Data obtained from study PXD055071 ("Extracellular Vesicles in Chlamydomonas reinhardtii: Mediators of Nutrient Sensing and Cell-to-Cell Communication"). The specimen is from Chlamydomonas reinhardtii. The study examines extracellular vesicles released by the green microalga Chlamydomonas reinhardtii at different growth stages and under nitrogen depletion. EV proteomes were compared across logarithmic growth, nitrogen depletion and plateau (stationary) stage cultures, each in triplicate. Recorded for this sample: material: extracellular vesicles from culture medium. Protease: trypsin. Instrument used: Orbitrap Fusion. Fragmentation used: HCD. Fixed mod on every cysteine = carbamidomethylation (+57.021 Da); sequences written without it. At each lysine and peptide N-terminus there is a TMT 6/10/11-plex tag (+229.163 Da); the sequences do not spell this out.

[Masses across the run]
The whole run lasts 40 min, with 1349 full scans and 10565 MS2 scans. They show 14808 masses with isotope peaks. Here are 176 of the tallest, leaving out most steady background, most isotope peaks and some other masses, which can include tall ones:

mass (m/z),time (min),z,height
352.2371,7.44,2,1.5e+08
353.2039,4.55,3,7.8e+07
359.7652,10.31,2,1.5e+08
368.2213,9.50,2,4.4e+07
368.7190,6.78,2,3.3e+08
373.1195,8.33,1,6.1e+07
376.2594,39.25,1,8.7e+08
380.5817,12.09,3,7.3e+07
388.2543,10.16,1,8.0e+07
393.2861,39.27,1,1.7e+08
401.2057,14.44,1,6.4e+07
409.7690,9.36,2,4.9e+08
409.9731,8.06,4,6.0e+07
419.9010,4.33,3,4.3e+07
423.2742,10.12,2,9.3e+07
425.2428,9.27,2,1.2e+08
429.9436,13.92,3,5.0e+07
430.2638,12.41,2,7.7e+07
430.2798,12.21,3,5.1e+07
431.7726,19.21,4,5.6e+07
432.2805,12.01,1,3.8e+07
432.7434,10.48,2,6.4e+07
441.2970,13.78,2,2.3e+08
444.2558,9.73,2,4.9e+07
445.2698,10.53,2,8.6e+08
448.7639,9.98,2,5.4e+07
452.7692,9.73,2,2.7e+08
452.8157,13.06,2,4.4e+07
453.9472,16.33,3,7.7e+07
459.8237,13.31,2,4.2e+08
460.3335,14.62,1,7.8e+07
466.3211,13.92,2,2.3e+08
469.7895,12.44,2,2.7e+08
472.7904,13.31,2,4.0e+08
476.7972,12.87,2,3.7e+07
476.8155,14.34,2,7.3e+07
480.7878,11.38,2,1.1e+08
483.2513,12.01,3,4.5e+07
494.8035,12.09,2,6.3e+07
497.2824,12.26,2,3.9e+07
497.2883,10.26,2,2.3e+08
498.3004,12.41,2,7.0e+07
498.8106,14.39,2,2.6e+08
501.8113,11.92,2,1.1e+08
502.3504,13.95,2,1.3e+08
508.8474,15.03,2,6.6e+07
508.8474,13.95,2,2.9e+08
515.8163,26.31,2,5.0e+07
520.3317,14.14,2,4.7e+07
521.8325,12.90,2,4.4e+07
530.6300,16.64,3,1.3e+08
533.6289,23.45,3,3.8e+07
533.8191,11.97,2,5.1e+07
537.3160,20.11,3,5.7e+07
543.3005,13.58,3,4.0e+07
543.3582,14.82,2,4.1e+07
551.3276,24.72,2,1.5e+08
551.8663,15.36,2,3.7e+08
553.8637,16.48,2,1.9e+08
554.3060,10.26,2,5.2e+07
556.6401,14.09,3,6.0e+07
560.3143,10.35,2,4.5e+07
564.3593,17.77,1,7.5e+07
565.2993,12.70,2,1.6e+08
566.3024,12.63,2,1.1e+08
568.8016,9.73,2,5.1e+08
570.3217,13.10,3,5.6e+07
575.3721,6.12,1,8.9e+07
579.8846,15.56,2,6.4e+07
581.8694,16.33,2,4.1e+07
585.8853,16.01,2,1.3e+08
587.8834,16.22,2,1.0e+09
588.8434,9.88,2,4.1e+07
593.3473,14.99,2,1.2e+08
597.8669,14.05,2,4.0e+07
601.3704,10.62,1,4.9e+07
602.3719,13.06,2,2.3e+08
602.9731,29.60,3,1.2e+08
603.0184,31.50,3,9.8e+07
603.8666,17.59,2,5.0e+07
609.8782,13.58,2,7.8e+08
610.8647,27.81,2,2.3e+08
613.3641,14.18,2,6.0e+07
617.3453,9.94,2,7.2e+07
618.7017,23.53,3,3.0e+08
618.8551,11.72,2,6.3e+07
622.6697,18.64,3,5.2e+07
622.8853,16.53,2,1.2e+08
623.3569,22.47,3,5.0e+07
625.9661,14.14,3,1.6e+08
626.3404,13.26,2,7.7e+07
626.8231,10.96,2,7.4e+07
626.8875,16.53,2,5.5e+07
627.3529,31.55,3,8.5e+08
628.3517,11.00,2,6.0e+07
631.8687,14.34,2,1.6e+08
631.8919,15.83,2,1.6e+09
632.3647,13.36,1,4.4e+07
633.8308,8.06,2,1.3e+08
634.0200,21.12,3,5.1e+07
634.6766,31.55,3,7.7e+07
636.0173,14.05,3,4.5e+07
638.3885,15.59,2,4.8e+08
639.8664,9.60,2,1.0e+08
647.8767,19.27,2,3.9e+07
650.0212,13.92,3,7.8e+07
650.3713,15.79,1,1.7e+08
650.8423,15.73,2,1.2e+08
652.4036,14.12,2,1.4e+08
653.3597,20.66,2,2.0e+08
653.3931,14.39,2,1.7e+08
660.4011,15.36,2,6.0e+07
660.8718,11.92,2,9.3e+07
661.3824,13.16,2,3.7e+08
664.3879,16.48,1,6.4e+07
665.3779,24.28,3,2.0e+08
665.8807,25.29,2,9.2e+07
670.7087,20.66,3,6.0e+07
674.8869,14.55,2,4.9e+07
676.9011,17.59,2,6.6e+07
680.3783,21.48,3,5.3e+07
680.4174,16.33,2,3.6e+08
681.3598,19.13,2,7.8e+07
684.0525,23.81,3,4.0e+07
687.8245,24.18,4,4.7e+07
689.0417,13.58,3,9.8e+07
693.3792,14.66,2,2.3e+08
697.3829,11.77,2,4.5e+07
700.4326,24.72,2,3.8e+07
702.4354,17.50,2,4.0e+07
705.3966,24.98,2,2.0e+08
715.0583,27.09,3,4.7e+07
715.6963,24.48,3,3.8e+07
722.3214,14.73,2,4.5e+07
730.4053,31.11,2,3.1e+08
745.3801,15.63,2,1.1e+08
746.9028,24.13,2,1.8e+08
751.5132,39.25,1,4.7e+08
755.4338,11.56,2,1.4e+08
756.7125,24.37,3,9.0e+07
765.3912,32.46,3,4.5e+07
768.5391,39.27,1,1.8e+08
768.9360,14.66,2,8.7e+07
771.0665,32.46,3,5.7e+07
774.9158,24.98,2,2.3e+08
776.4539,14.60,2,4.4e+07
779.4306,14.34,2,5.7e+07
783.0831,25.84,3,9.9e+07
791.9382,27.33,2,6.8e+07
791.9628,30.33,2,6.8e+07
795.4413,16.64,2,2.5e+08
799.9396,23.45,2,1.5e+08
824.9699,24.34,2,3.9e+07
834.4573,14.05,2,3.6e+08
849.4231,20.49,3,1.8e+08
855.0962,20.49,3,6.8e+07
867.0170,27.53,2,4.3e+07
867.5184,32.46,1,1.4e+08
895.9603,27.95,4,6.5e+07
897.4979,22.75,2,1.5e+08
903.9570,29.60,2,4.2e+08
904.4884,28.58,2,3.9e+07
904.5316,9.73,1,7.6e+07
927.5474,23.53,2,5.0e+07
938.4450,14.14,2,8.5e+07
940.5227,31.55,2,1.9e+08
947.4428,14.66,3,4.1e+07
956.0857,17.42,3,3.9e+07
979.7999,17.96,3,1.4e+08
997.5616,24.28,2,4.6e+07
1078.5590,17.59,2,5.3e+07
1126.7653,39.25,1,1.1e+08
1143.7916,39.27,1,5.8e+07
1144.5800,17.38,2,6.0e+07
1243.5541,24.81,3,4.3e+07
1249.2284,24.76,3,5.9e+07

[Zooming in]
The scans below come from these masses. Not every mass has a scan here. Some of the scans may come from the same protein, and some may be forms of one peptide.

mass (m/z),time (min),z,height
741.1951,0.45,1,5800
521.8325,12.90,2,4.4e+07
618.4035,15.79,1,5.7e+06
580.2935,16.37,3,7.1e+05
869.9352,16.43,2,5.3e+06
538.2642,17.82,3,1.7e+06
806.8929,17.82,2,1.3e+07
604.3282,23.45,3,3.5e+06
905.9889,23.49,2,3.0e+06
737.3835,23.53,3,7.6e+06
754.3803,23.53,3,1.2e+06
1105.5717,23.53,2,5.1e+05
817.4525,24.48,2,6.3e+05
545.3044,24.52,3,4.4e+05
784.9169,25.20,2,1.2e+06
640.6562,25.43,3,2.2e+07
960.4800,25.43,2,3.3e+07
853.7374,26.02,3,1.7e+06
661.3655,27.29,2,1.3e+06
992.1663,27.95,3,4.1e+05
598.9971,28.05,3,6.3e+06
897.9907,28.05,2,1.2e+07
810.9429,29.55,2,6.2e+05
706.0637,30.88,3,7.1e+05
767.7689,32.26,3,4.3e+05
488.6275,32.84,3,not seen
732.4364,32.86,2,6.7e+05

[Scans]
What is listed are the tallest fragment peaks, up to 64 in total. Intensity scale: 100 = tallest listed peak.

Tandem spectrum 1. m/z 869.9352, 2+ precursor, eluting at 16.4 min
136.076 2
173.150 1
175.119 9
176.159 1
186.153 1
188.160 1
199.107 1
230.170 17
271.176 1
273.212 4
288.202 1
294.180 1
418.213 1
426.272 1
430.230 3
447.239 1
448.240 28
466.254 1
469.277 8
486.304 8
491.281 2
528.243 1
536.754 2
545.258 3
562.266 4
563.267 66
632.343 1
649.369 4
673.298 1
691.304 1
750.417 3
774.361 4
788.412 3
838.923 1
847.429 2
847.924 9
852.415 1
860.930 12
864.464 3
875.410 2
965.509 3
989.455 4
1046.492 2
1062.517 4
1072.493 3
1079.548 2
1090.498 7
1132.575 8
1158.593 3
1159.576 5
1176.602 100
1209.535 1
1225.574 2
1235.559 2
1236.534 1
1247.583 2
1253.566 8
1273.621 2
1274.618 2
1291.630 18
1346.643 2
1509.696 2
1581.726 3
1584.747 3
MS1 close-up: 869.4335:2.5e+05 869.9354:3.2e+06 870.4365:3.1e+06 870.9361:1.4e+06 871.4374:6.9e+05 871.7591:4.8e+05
Peak annotations: imm(Y) 136.076, y1 175.119, PT internal 199.107, whole tag 230.170, y2-NH3 271.176, y2 288.202, b1 448.240, y4-NH3 469.277, y4 486.304, PNTNT internal 528.243, b2-H2O 545.258, b2 563.267, y5-NH3 632.343, y5 649.369, PNTNTY internal 691.304, y6 750.417, b4 774.361, y7-NH3 847.429, precursor-H2O++ 860.930, y7 864.464, b5 875.410, y8 965.509, b6 989.455, y9-NH3 1062.517, b7-H2O 1072.493, y9 1079.548, b7 1090.498, y10-H2O 1158.593, y10-NH3 1159.576, y10 1176.602, a8 1225.574, b8-H2O 1235.559, b8-NH3 1236.534, b8 1253.566, y11-H2O 1273.621, y11-H2O 13C 1274.618, y11 1291.630
Proposed peptides:
- W(diox)DPNTNTYPTLR, 90%
Protein: Pherophorin domain-containing protein (CHLRE_17g710300v5, A0A2K3CPL3)

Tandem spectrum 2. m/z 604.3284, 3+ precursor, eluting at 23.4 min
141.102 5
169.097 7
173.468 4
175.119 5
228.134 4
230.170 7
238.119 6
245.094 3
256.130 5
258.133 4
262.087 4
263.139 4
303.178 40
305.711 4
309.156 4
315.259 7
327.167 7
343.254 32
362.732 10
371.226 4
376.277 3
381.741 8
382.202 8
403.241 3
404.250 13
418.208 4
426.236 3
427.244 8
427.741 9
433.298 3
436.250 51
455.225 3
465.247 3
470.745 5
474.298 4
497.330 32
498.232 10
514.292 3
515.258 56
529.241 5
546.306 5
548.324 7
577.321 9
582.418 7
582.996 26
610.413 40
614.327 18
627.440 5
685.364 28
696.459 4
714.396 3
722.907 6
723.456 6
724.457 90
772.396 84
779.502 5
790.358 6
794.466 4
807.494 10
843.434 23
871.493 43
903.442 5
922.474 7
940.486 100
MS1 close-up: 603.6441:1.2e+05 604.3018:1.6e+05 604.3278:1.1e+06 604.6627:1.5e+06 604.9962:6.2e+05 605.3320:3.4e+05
Peak annotations: PA-CO internal 141.102, PA internal 169.097, y1 175.119, LN internal 228.134, whole tag 230.170, PAS-H2O internal 238.119, M(ox)P internal 245.094, PAS internal 256.130, y5++ 258.133, NM(ox) internal 262.087, y3 303.178, a1 315.259, PASA internal 327.167, b1 343.254, y4 418.208, PASAV internal 426.236, y10++ 470.745, b3 497.330, y5-NH3 498.232, y5 515.258, PGLNM(ox) internal 529.241, a4 582.418, precursor-CH4SO+++ 582.996, b4 610.413, y6 614.327, y7 685.364, a5 696.459, b5 724.457, y8 772.396, b6-CH4SO 807.494, y9 843.434, b6 871.493, y10-H2O 922.474, y10 940.486
Proposed peptides:
- IPGLNM(ox)PASAVPDAGR, 99%
Protein: Pherophorin domain-containing protein (CHLRE_17g710300v5, A0A2K3CPL3)

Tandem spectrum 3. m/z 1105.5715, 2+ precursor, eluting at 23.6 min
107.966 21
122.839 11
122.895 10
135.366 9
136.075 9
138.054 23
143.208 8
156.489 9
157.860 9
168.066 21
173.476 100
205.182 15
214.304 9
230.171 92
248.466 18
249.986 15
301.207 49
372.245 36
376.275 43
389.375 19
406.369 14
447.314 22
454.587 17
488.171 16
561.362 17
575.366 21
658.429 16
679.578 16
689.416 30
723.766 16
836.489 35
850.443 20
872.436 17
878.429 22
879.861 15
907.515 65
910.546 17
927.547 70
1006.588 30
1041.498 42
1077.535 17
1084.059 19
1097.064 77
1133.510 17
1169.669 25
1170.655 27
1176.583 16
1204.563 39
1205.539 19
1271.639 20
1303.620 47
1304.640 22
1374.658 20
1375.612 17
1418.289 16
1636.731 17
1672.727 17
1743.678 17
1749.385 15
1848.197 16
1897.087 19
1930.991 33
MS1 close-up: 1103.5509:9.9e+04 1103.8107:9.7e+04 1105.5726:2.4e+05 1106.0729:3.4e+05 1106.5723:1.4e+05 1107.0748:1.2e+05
Peak annotations: imm(Y) 136.075, whole tag 230.171, b1 301.207, b2 372.245, y1 376.275, y2 447.314, y3 575.366, y4 689.416, y5 836.489, b7 878.429, y6 907.515, y7 1006.588, b8 1041.498, precursor-NH3++ 1097.064, y8 1169.669, b9 1204.563, b10 1303.620, b11 1374.658
Proposed peptides:
- AATTGSCYYVAFNQAK, 99%
Protein: Pherophorin domain-containing protein (CHLRE_17g710300v5, A0A2K3CPL3)

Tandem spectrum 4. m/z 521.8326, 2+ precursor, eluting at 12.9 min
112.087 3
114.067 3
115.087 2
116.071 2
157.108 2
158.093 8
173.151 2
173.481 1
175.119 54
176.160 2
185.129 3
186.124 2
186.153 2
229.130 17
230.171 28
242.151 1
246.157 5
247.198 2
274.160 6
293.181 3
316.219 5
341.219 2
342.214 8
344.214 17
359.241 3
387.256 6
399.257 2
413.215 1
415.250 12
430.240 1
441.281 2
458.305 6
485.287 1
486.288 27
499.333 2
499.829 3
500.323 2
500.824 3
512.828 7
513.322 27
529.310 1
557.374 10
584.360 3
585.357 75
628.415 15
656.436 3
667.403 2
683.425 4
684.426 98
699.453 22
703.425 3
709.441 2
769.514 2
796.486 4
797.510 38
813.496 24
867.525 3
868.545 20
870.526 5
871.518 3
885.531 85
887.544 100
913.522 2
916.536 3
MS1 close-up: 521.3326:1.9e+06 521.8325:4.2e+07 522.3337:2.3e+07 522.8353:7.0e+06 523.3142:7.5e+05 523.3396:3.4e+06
Peak annotations: imm(R-NH3) 112.087, y1-H2O 157.108, y1-NH3 158.093, y1 175.119, y2-NH3 229.130, whole tag 230.171, AAV internal 242.151, y2 246.157, a2 316.219, b2 344.214, a3 387.256, b3 415.250, y4-NH3 441.281, y4 458.305, b4 486.288, precursor-H2O++ 512.828, precursor-NH3++ 513.322, y5 557.374, b5 585.357, y6 628.415, y7 699.453, a7 769.514, b7 797.510, b8 868.545
Proposed peptides:
- GGAAVLVAR, 50%
- GGAAVLAVR, 20%

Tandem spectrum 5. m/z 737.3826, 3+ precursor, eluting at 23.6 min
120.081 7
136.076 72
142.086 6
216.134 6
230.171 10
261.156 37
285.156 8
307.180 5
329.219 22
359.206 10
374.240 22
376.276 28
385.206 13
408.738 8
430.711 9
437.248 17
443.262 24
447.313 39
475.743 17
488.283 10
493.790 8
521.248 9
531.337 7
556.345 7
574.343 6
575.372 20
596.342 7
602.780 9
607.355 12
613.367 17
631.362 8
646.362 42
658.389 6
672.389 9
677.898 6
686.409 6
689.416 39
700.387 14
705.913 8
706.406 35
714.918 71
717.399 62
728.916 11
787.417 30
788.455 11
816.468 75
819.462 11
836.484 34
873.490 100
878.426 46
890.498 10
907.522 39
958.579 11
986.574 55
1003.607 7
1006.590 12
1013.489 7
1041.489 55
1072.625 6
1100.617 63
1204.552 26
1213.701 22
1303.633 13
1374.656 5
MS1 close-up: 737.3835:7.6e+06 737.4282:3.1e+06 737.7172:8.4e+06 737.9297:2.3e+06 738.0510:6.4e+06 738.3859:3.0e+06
The same neutral mass as scan 3, at another charge and at about the same time. Recurring here: that scan's b11, y1, y2, y3, y4, y5, y6 and y7.
Peak annotations: imm(F) 120.081, imm(Y) 136.076, whole tag 230.171, y1 376.276, y2 447.313, b4 574.343, y3 575.372, b5 631.362, y4-NH3 672.389, y4 689.416, b6-H2O 700.387, y5-NH3 819.462, y5 836.484, b7 878.426, y6-NH3 890.498, y6 907.522, y7 1006.590, a8 1013.489, b8 1041.489, b9 1204.552, b10 1303.633, b11 1374.656
Proposed peptides:
- AATTGSCYYVAFNQAK, 99%
Protein: Pherophorin domain-containing protein (CHLRE_17g710300v5, A0A2K3CPL3)

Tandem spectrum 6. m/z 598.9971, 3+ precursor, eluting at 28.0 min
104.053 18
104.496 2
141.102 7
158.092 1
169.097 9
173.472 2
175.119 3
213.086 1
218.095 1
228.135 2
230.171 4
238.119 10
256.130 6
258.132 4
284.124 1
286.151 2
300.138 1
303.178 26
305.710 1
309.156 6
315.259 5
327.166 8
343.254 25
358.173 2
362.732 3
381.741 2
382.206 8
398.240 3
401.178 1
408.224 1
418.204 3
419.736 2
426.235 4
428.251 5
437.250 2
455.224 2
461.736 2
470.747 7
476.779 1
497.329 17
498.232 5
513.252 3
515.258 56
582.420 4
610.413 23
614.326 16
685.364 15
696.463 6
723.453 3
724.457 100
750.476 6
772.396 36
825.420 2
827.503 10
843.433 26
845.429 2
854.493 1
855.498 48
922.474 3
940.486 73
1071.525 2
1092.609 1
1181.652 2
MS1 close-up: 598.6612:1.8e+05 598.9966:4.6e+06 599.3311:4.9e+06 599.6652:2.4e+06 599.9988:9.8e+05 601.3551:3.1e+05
Compared with scan 2, this peptide measures about 15.99 Da lighter. The peaks in common include scan 2's y5, y5++, y6, y7, y8, y9, y10 and y10++. Moved by the same mass: scan 2's b6 to 855.498.
Peak annotations: imm(M) 104.053, PA-CO internal 141.102, y1-NH3 158.092, PA internal 169.097, y1 175.119, PD internal 213.086, LN internal 228.135, whole tag 230.171, PAS-H2O internal 238.119, PAS internal 256.130, y5++ 258.132, PDA internal 284.124, y3-NH3 286.151, MPA internal 300.138, y3 303.178, a1 315.259, PASA internal 327.166, b1 343.254, PGLN internal 382.206, y4-NH3 401.178, y4 418.204, PASAV internal 426.235, y10-H2O++ 461.736, y10++ 470.747, b3 497.329, y5-NH3 498.232, PGLNM internal 513.252, y5 515.258, a4 582.420, b4 610.413, y6 614.326, y7 685.364, a5 696.463, b5 724.457, y8 772.396, y9-H2O 825.420, a6 827.503, y9 843.433, b6 855.498, y10-H2O 922.474, y10 940.486, y11 1071.525, b9-H2O 1092.609, b10 1181.652
Proposed peptides:
- IPGLNMPASAVPDAGR, 99%
Protein: Pherophorin domain-containing protein (CHLRE_17g710300v5, A0A2K3CPL3)

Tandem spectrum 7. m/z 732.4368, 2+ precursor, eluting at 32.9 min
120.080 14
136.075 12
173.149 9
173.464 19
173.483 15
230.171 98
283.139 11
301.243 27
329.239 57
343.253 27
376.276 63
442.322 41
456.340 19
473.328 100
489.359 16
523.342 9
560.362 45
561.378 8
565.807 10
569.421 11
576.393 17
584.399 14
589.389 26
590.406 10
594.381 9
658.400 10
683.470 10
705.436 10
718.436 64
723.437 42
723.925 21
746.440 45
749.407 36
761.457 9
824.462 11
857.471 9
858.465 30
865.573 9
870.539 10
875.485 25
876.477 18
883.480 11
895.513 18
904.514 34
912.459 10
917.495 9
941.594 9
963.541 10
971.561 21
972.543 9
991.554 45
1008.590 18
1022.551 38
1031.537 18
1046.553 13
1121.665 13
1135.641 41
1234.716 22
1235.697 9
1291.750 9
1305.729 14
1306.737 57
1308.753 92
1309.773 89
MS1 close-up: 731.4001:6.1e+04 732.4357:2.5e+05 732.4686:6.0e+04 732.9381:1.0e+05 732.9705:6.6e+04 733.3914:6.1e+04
Peak annotations: imm(F) 120.080, whole tag 230.171, a1 301.243, b1 329.239, y1 376.276, b2 442.322, y2 473.328, y3 560.362, b3 589.389, b4 718.436, precursor-H2O++ 723.437, precursor-NH3++ 723.925, y4 746.440, y5-H2O 857.471, y5-NH3 858.465, y5 875.485, b5 904.514, b6 991.554, y6 1022.551, y7 1135.641
Proposed peptides:
- VLFEWSPK, 99%
Protein: Intraflagellar transport protein 144 (IFT144, A9XPA7)

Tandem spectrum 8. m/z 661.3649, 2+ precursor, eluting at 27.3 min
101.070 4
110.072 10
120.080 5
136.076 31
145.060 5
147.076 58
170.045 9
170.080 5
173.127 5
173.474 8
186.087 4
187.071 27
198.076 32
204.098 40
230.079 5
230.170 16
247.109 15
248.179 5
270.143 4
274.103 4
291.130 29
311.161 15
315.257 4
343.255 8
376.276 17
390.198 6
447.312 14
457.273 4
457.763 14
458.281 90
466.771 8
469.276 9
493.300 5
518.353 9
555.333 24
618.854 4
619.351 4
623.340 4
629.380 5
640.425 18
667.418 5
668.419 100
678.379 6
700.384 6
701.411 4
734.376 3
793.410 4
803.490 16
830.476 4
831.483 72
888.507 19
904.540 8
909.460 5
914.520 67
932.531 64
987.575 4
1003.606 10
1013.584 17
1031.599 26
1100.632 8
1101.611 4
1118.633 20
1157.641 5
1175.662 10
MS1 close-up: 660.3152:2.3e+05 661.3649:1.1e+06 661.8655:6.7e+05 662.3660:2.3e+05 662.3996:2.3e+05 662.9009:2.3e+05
Peak annotations: imm(Q) 101.070, imm(Y) 136.076, SG internal 145.060, y1 147.076, y2-H2O 186.087, y2-NH3 187.071, y2 204.098, whole tag 230.170, y3-NH3 274.103, y3 291.130, a1 315.257, b1 343.255, y4 390.198, b2 458.281, b3 555.333, a4 640.425, b4 668.419, a5 803.490, b5 831.483, a6 904.540, b6-H2O 914.520, b6 932.531, a7 1003.606, b7-H2O 1013.584, b7 1031.599, b8 1118.633, b9-H2O 1157.641, b9 1175.662
Proposed peptides:
- LDPLYTVSGQ, 99%
Protein: Pherophorin domain-containing protein (CHLRE_17g710300v5, A0A2K3CPL3)

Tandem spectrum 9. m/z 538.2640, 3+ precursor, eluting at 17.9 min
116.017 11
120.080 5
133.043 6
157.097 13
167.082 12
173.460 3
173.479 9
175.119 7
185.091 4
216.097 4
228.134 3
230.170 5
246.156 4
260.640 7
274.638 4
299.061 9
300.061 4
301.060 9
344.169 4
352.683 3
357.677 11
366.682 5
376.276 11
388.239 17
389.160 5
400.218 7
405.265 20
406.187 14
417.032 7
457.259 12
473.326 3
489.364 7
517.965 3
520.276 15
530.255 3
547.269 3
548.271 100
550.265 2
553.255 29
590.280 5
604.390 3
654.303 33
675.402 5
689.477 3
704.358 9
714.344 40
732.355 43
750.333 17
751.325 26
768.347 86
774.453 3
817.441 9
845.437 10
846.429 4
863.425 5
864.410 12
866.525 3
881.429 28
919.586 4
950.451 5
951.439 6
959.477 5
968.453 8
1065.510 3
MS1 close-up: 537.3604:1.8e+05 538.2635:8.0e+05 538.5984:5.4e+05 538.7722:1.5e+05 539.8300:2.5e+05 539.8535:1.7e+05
Peak annotations: imm(F) 120.080, imm(C(cam)) 133.043, PS-CO internal 157.097, PS-H2O internal 167.082, y1 175.119, PS internal 185.091, NT internal 216.097, LN internal 228.134, whole tag 230.170, y2 246.156, b2 388.239, y3-NH3 389.160, y3 406.187, a3 520.276, b3-H2O 530.255, b3 548.271, y4 553.255, y5 654.303, a5 704.358, b5-H2O 714.344, b5 732.355, y6-H2O 750.333, y6-NH3 751.325, y6 768.347, a6 817.441, b6 845.437, y7-H2O 863.425, y7-NH3 864.410, y7 881.429, y8-H2O 950.451, y8-NH3 951.439, b7 959.477, y8 968.453, y9 1065.510
Proposed peptides:
- GTCPSLNTFCAR, 99%
Protein: Pherophorin domain-containing protein (CHLRE_17g710300v5, A0A2K3CPL3)

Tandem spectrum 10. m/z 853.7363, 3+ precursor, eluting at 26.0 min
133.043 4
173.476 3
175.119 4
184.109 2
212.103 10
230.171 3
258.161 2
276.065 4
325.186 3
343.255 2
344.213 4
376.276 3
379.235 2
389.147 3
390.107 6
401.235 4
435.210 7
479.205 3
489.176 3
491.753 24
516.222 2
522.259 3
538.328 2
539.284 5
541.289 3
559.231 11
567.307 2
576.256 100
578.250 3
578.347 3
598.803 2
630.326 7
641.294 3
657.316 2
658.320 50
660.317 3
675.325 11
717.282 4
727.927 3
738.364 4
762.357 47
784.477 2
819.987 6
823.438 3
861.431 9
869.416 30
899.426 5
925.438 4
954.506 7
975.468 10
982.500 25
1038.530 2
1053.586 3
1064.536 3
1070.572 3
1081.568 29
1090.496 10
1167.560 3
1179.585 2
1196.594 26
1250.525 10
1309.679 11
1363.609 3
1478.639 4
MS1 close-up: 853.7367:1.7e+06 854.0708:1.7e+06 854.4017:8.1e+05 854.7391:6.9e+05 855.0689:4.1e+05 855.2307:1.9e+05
Peak annotations: imm(C(cam)) 133.043, y1 175.119, PN-CO internal 184.109, PN internal 212.103, whole tag 230.171, CD internal 276.065, PNL internal 325.186, b1 344.213, DLC internal 389.147, CDN internal 390.107, b2 401.235, y4 479.205, CDNV internal 489.176, PNLVD internal 539.284, y5-NH3 559.231, y5 576.256, a4 630.326, b4-NH3 641.294, y6-H2O 657.316, b4 658.320, y6 675.325, y7 762.357, y8 861.431, b6 869.416, a7 954.506, y9 975.468, b7 982.500, b8-NH3 1064.536, b8 1081.568, y10 1090.496, b9 1196.594, y11 1250.525, b10 1309.679, y12 1363.609, y13 1478.639
Proposed peptides:
- NGPCPNLVDLCDNVSVPGSCR, 99%
Protein: Pherophorin domain-containing protein (CHLRE_17g710300v5, A0A2K3CPL3)

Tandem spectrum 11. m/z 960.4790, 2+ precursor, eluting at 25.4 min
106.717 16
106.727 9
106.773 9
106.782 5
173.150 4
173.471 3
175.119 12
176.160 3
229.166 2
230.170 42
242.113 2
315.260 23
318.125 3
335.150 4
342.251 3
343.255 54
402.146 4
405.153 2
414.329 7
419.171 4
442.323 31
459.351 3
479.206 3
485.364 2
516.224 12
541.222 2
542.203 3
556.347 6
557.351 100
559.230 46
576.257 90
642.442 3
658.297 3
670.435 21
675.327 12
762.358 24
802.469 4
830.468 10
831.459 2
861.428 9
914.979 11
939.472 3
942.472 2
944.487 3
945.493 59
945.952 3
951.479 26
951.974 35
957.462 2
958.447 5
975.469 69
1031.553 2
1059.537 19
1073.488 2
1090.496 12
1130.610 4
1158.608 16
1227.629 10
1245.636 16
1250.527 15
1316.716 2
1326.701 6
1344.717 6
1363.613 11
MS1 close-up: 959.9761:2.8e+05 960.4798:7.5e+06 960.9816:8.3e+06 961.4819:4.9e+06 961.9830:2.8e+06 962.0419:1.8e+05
Compared with scan 10, this peptide measures about 639.24 Da lighter. Recurring here: scan 10's y5, y6, y7, y8, y9, y10, y11 and y12. Shifted by that mass: that scan's b7 to 343.255 (b1 here), b8 to 442.323 (b2 here), b9 to 557.351 (b3 here), b10 to 670.435 (b4 here).
Peak annotations: y1 175.119, whole tag 230.170, PGS internal 242.113, a1 315.260, y2-NH3 318.125, y2 335.150, b1 343.255, PGSC internal 402.146, y3-NH3 405.153, a2 414.329, b2 442.323, y4 479.206, b3 557.351, y5-NH3 559.230, y5 576.257, a4 642.442, y6-NH3 658.297, b4 670.435, y6 675.327, y7 762.358, a5 802.469, b5 830.468, y8 861.428, b6 945.493, precursor-H2O++ 951.479, precursor-NH3++ 951.974, y9-H2O 957.462, y9-NH3 958.447, y9 975.469, b7 1059.537, y10 1090.496, a8 1130.610, b8 1158.608, b9-H2O 1227.629, b9 1245.636, y11 1250.527, a10 1316.716, b10-H2O 1326.701, b10 1344.717, y12 1363.613
Proposed peptides:
- LVDLCDNVSVPGSCR, 99%
Protein: Pherophorin domain-containing protein (CHLRE_17g710300v5, A0A2K3CPL3)

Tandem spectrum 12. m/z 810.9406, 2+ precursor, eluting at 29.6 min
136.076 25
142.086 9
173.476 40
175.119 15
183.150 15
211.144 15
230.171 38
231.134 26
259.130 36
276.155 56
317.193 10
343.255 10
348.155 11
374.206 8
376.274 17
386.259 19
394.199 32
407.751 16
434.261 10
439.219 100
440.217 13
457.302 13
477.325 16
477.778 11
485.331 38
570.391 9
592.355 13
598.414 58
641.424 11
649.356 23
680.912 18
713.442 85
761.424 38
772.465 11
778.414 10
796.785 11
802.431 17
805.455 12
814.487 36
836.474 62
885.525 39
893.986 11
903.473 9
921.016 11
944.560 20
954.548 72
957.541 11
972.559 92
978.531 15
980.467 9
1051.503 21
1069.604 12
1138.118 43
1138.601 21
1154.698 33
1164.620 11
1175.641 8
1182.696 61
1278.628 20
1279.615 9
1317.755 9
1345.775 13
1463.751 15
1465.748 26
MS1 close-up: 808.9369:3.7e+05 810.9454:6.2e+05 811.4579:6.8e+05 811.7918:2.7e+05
Peak annotations: y1 175.119, whole tag 230.171, y3 317.193, b1 343.255, b2 457.302, b3 570.391, b4 641.424, b5 772.465, precursor-NH3++ 802.431, b7 957.541, y9 980.467, y10 1051.503, b9 1175.641, y12 1278.628
Proposed peptides:
- LNIAMGQFAEAAR, 90%
Protein: Intraflagellar transport protein 144 (IFT144, A9XPA7)

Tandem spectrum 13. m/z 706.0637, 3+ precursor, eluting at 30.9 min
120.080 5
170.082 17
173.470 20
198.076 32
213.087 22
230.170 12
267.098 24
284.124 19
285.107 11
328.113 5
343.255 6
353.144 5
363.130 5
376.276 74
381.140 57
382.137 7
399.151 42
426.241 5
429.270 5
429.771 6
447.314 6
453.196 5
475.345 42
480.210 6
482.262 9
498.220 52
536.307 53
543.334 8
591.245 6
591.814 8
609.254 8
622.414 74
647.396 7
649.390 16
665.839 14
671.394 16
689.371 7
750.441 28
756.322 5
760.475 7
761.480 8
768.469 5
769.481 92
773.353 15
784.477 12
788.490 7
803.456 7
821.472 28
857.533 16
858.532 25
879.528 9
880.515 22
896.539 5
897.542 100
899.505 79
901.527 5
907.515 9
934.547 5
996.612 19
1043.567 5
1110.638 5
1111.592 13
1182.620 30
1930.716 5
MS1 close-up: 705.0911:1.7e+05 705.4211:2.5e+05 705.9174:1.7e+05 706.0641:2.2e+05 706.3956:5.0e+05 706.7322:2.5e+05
Peak annotations: whole tag 230.170, PDA internal 284.124, DPD internal 328.113, b1 343.255, y1 376.276, DPDA internal 399.151, y2 536.307, b3 543.334, y3 649.390, b4 671.394, y4 750.441, b5 784.477, y5 821.472, b6 899.505, b8 1111.592, b9 1182.620
Proposed peptides:
- LAEQLDPDAIATICK, 99%
Protein: Intraflagellar transport protein 144 (IFT144, A9XPA7)

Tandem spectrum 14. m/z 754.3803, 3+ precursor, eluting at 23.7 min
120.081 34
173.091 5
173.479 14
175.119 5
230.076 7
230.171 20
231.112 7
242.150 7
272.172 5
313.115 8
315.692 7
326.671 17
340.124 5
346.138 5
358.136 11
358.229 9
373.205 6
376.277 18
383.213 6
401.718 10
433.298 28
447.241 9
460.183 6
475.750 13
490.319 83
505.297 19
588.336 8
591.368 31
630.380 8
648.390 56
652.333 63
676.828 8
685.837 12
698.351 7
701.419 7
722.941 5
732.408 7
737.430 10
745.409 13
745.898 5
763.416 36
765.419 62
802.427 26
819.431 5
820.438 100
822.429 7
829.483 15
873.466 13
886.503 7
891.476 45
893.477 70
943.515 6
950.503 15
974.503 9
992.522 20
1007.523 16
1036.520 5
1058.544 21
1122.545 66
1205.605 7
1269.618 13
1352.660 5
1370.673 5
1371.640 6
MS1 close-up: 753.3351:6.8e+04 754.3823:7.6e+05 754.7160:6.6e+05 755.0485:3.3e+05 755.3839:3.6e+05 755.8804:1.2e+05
Peak annotations: imm(F) 120.081, TA internal 173.091, GGD internal 230.076, whole tag 230.171, IQ internal 242.150, y5-H2O++ 315.692, QGGD internal 358.136, b1 358.229, y6-H2O++ 373.205, y1 376.277, y7-H2O++ 401.718, y2 433.298, y3 490.319, b2 505.297, b3-CH4SO 588.336, y4 591.368, y5-H2O 630.380, y5 648.390, b3 652.333, b4-CH4SO 701.419, y6-H2O 745.409, y6 763.416, b4 765.419, y7-H2O 802.427, y7 820.438, b5-CH4SO 829.483, y8-H2O 873.466, b6-CH4SO 886.503, y8 891.476, b5 893.477, b6 950.503, y9 992.522, b7 1007.523, b8-CH4SO 1058.544, b8 1122.545, b9 1269.618, b10-H2O 1352.660, b10 1370.673
Proposed peptides:
- QFM(ox)IQGGDFTAGN(deam)GTGGK, 99%
Protein: Peptidyl-prolyl cis-trans isomerase (CHLRE_12g495951v5, A8JDL5)

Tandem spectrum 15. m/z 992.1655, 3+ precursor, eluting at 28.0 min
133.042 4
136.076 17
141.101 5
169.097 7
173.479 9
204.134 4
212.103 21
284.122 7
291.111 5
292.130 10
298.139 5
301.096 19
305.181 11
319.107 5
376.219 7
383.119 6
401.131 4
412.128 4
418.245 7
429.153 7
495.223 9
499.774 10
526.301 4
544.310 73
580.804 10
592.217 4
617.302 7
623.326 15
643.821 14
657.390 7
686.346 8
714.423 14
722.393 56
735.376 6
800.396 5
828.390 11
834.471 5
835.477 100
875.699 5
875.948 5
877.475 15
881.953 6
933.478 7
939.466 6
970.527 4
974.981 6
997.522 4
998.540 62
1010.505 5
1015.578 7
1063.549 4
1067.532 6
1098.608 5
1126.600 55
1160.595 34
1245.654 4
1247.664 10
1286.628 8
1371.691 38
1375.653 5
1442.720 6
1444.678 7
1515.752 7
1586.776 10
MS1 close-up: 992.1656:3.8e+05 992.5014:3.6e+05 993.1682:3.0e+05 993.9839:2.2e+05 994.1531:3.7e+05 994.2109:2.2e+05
Peak annotations: nothing assigned
Proposed peptides: no reliable match

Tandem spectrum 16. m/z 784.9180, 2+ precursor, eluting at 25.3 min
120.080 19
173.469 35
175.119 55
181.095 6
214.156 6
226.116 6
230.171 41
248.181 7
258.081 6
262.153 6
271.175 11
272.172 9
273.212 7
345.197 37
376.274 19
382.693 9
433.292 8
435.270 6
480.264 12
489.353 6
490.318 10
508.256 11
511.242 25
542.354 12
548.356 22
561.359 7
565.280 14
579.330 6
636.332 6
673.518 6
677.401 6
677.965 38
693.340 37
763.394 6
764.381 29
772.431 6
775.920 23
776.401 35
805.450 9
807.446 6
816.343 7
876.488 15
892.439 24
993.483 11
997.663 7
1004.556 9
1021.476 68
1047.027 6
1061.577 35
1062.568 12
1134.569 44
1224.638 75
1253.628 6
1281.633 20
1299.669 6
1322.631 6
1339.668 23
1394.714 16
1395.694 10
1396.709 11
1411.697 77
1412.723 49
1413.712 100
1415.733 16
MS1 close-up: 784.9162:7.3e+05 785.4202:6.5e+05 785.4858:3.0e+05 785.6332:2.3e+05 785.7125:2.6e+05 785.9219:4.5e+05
Peak annotations: imm(F) 120.080, y1 175.119, whole tag 230.171, y2-NH3 271.175, b1 345.197, y3 435.270, a2 480.264, b2 508.256, y4 548.356, b3 565.280, y5 677.401, b4 693.340, b5 764.381, precursor-H2O++ 775.920, precursor-NH3++ 776.401, y6 805.450, y7 876.488, b6 892.439, a7 993.483, y8 1004.556, b7 1021.476, y9 1061.577, b8 1134.569, y10 1224.638, b9 1281.633, b10 1394.714
Proposed peptides:
- DYGQAQELFLR, 99%
Protein: Intraflagellar transport protein 144 (IFT144, A9XPA7)

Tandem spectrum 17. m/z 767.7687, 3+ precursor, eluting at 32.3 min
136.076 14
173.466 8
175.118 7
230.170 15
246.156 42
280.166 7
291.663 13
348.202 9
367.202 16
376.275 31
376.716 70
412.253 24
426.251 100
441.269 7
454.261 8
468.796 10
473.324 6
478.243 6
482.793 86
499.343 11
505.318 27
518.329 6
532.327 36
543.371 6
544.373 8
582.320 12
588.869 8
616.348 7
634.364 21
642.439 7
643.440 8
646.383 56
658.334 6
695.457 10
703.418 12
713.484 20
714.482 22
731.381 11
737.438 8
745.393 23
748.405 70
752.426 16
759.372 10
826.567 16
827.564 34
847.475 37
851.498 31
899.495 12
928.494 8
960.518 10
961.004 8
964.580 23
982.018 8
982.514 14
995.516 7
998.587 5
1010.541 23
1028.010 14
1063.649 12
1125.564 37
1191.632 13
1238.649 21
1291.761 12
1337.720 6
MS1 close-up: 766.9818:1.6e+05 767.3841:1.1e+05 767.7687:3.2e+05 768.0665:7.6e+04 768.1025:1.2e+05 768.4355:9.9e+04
Peak annotations: imm(Y) 136.076, whole tag 230.170, b3++ 291.663, b4++ 348.202, y1 376.275, b5++ 376.716, b6++ 426.251, LVLD internal 441.269, b2 454.261, b7++ 482.793, y2 505.318, b8++ 532.327, b3 582.320, b9++ 588.869, y3-H2O 616.348, y3 634.364, b10++ 646.383, y4-NH3 731.381, y4 748.405, b5 752.426, y5 847.475, b6 851.498, b7 964.580, y6 1010.541, b8 1063.649, y7 1125.564, y8 1238.649, b10 1291.761, y9 1337.720
Proposed peptides:
- SHQLGVLVLDYVNEEK, 99%
Protein: Intraflagellar transport protein 144 (IFT144, A9XPA7)

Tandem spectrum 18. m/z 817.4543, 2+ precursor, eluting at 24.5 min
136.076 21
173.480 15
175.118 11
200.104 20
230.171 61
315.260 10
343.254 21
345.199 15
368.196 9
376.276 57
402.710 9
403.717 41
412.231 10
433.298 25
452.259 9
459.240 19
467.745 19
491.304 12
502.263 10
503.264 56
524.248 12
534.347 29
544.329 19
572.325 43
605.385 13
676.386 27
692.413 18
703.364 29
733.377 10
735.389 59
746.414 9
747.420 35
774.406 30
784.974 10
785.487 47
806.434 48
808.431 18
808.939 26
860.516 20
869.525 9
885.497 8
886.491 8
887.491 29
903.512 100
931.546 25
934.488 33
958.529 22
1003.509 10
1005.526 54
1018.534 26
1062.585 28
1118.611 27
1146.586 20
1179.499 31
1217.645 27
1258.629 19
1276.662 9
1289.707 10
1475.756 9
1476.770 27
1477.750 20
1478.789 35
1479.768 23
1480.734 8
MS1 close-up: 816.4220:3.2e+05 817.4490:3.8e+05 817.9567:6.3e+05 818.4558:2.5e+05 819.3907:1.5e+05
Peak annotations: whole tag 230.171, b1 345.199, y1 376.276, b2 459.240, y2 491.304, a3 544.329, b3 572.325, y4 676.386, b4 703.364, a5 746.414, y5 747.420, b5 774.406, precursor-NH3++ 808.939, y6 860.516, b6 887.491, y7 931.546, b7 958.529, y8 1062.585, b10 1258.629, y10 1289.707
Proposed peptides:
- DNIMALAGQDK, 99%
Protein: Intraflagellar transport protein 144 (IFT144, A9XPA7)

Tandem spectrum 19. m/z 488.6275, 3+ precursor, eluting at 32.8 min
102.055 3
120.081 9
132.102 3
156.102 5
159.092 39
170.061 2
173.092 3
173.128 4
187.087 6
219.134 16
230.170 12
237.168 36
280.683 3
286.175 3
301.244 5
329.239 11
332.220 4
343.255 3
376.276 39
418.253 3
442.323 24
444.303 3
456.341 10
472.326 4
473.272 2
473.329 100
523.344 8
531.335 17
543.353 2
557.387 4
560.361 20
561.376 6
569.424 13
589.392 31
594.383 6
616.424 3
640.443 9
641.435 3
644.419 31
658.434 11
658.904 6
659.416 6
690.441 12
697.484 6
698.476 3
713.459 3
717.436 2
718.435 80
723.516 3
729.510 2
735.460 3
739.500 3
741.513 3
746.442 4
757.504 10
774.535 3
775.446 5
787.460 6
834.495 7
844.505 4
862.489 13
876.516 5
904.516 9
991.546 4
The same neutral mass as scan 7, at another charge and at about the same time. Shared peaks include that scan's b3, b4, b5, b6, y1, y2, y3 and y4.
Peak annotations: imm(E) 102.055, imm(F) 120.081, imm(W) 159.092, whole tag 230.170, y2++ 237.168, y3++ 280.683, a1 301.244, b1 329.239, y1 376.276, b2 442.323, y2 473.329, y3 560.361, b3 589.392, a4 690.441, b4 718.435, y4 746.442, a5 876.516, b5 904.516, b6 991.546
Proposed peptides:
- VLFEWSPK, 99%
Protein: Intraflagellar transport protein 144 (IFT144, A9XPA7)

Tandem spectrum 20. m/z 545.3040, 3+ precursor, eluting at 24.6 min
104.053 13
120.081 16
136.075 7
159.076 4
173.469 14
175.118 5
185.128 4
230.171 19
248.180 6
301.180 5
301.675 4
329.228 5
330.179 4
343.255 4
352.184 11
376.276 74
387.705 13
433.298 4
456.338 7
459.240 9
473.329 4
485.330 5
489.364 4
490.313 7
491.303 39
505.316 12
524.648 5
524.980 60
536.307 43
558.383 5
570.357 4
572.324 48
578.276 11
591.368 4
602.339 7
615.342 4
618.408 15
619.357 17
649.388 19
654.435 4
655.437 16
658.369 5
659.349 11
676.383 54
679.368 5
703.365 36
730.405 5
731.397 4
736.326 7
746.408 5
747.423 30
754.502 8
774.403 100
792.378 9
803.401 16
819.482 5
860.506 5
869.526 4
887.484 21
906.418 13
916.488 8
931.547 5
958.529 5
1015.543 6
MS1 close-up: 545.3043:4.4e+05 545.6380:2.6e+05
Same neutral mass as scan 18, in a different charge state and at about the same time. Recurring here: scan 18's b6, b7, y1, y2, y4, y5, y6 and y7.
Peak annotations: imm(M) 104.053, AL internal 185.128, whole tag 230.171, y3-H2O++ 301.180, y3-NH3++ 301.675, y4-NH3++ 330.179, y1 376.276, b2 459.240, y2 491.303, b3 572.324, y3-NH3 602.339, y3 619.357, y4-H2O 658.369, y4 676.383, b4 703.365, a5 746.408, y5 747.423, b5 774.403, y6 860.506, b6 887.484, y7 931.547, b7 958.529, b8 1015.543
Proposed peptides:
- DNIMALAGQDK, 99%
Protein: Intraflagellar transport protein 144 (IFT144, A9XPA7)

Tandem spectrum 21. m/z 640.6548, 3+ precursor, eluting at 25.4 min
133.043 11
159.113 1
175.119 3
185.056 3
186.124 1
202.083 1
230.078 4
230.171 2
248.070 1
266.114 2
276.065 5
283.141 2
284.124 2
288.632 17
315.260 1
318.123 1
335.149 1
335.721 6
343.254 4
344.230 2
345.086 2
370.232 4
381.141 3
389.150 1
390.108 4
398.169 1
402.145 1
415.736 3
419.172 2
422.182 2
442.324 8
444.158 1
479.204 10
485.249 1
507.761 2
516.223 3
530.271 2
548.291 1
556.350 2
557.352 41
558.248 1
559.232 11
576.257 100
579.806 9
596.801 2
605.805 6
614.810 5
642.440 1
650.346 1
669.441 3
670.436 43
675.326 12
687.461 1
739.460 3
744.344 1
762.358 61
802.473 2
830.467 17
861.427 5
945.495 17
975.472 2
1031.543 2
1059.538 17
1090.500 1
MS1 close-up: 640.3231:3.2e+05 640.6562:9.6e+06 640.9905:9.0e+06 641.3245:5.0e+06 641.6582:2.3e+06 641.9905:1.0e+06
The same neutral mass as scan 11, in a different charge state and at about the same time. Shared peaks include scan 11's y2, y4, y5, y6, y7, y8, y9 and y10.
Peak annotations: imm(C(cam)) 133.043, y1 175.119, DN-CO internal 202.083, DN internal 230.078, whole tag 230.171, SC internal 248.070, CD internal 276.065, y5++ 288.632, a1 315.260, y2-NH3 318.123, y2 335.149, b1 343.254, DLC internal 389.150, CDN internal 390.108, PGSC internal 402.145, y3 422.182, b2 442.324, y4 479.204, b3 557.352, y5-H2O 558.248, y5-NH3 559.232, y5 576.257, a4 642.440, b4 670.436, y6 675.326, y7-H2O 744.344, y7 762.358, a5 802.473, b5 830.467, y8 861.427, b6 945.495, y9 975.472, a7 1031.543, b7 1059.538, y10 1090.500
Proposed peptides:
- LVDLCDNVSVPGSCR, 99%
Protein: Pherophorin domain-containing protein (CHLRE_17g710300v5, A0A2K3CPL3)

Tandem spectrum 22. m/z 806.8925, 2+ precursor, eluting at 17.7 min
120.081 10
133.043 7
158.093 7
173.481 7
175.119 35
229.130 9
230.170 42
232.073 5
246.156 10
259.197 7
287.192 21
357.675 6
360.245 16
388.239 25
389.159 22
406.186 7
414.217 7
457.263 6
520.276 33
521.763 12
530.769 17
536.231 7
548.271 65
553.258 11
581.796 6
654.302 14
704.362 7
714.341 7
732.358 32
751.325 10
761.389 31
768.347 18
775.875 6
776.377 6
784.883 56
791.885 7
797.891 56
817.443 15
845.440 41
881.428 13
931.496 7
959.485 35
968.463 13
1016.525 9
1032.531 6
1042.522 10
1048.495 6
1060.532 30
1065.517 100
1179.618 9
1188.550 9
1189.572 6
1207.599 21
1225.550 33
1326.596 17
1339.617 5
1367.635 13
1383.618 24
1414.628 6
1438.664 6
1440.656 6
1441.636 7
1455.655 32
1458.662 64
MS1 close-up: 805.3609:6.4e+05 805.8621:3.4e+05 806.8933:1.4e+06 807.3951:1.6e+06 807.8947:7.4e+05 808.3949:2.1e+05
Same neutral mass as scan 9, in a different charge state and at about the same time. The peaks in common include that scan's y2, y3, y4, y5, y6, y7, y8 and y9.
Peak annotations: imm(F) 120.081, imm(C(cam)) 133.043, y1-NH3 158.093, y1 175.119, y2-NH3 229.130, whole tag 230.170, CA internal 232.073, y2 246.156, a1 259.197, b1 287.192, a2 360.245, b2 388.239, y3-NH3 389.159, y3 406.186, a3 520.276, y4-NH3 536.231, b3 548.271, y4 553.258, y5 654.302, a5 704.362, b5-H2O 714.341, b5 732.358, y6-NH3 751.325, y6 768.347, precursor-H2O++ 797.891, a6 817.443, b6 845.440, y7 881.428, b7 959.485, y8 968.463, a8 1032.531, b8-H2O 1042.522, y9-NH3 1048.495, b8 1060.532, y9 1065.517, b9 1207.599, y10 1225.550, y11 1326.596, b10 1367.635, b11 1438.664
Proposed peptides:
- GTCPSLNTFCAR, 99%
Protein: Pherophorin domain-containing protein (CHLRE_17g710300v5, A0A2K3CPL3)

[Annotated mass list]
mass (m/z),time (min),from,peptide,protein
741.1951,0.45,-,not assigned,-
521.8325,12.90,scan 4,GGAAVLVAR (uncertain),-
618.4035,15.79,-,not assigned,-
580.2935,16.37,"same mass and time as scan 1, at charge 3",W(diox)DPNTNTYPTLR,Pherophorin domain-containing protein (A0A2K3CPL3)
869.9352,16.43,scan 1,W(diox)DPNTNTYPTLR,Pherophorin domain-containing protein (A0A2K3CPL3)
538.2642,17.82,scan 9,GTCPSLNTFCAR,Pherophorin domain-containing protein (A0A2K3CPL3)
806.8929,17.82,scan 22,GTCPSLNTFCAR,Pherophorin domain-containing protein (A0A2K3CPL3)
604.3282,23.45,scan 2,IPGLNM(ox)PASAVPDAGR,Pherophorin domain-containing protein (A0A2K3CPL3)
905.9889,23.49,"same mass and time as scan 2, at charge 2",IPGLNM(ox)PASAVPDAGR,Pherophorin domain-containing protein (A0A2K3CPL3)
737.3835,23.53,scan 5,AATTGSCYYVAFNQAK,Pherophorin domain-containing protein (A0A2K3CPL3)
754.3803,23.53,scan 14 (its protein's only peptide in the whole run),QFM(ox)IQGGDFTAGN(deam)GTGGK,Peptidyl-prolyl cis-trans isomerase (A8JDL5) (rests on one peptide)
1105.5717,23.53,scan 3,AATTGSCYYVAFNQAK,Pherophorin domain-containing protein (A0A2K3CPL3)
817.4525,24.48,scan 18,DNIMALAGQDK,IFT144
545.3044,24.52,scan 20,DNIMALAGQDK,IFT144
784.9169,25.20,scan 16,DYGQAQELFLR,IFT144
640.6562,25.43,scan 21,LVDLCDNVSVPGSCR,Pherophorin domain-containing protein (A0A2K3CPL3)
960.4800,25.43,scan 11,LVDLCDNVSVPGSCR,Pherophorin domain-containing protein (A0A2K3CPL3)
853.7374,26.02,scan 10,NGPCPNLVDLCDNVSVPGSCR,Pherophorin domain-containing protein (A0A2K3CPL3)
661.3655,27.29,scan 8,LDPLYTVSGQ,Pherophorin domain-containing protein (A0A2K3CPL3)
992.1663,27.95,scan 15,not assigned,-
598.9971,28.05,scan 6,IPGLNMPASAVPDAGR,Pherophorin domain-containing protein (A0A2K3CPL3)
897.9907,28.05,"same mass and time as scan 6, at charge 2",IPGLNMPASAVPDAGR,Pherophorin domain-containing protein (A0A2K3CPL3)
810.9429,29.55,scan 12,LNIAMGQFAEAAR,IFT144
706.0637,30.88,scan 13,LAEQLDPDAIATICK,IFT144
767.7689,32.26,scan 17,SHQLGVLVLDYVNEEK,IFT144
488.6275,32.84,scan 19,VLFEWSPK,IFT144
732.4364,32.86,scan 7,VLFEWSPK,IFT144

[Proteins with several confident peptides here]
- Scans 1, 2, 3, 5, 6, 8, 9, 10, 11, 21 and 22: 7 peptides of Pherophorin domain-containing protein (CHLRE_17g710300v5, A0A2K3CPL3). These scans cover residues 75-84, 176-196, 359-370, 695-710 and 720-747 of its 763 residues.
- Scans 7, 12, 13, 16, 17, 18, 19 and 20: 6 peptides of Intraflagellar transport protein 144 (IFT144, A9XPA7). These scans cover residues 17-24, 161-171, 743-753, 776-790, 1081-1096 and 1108-1120 of its 1367 residues.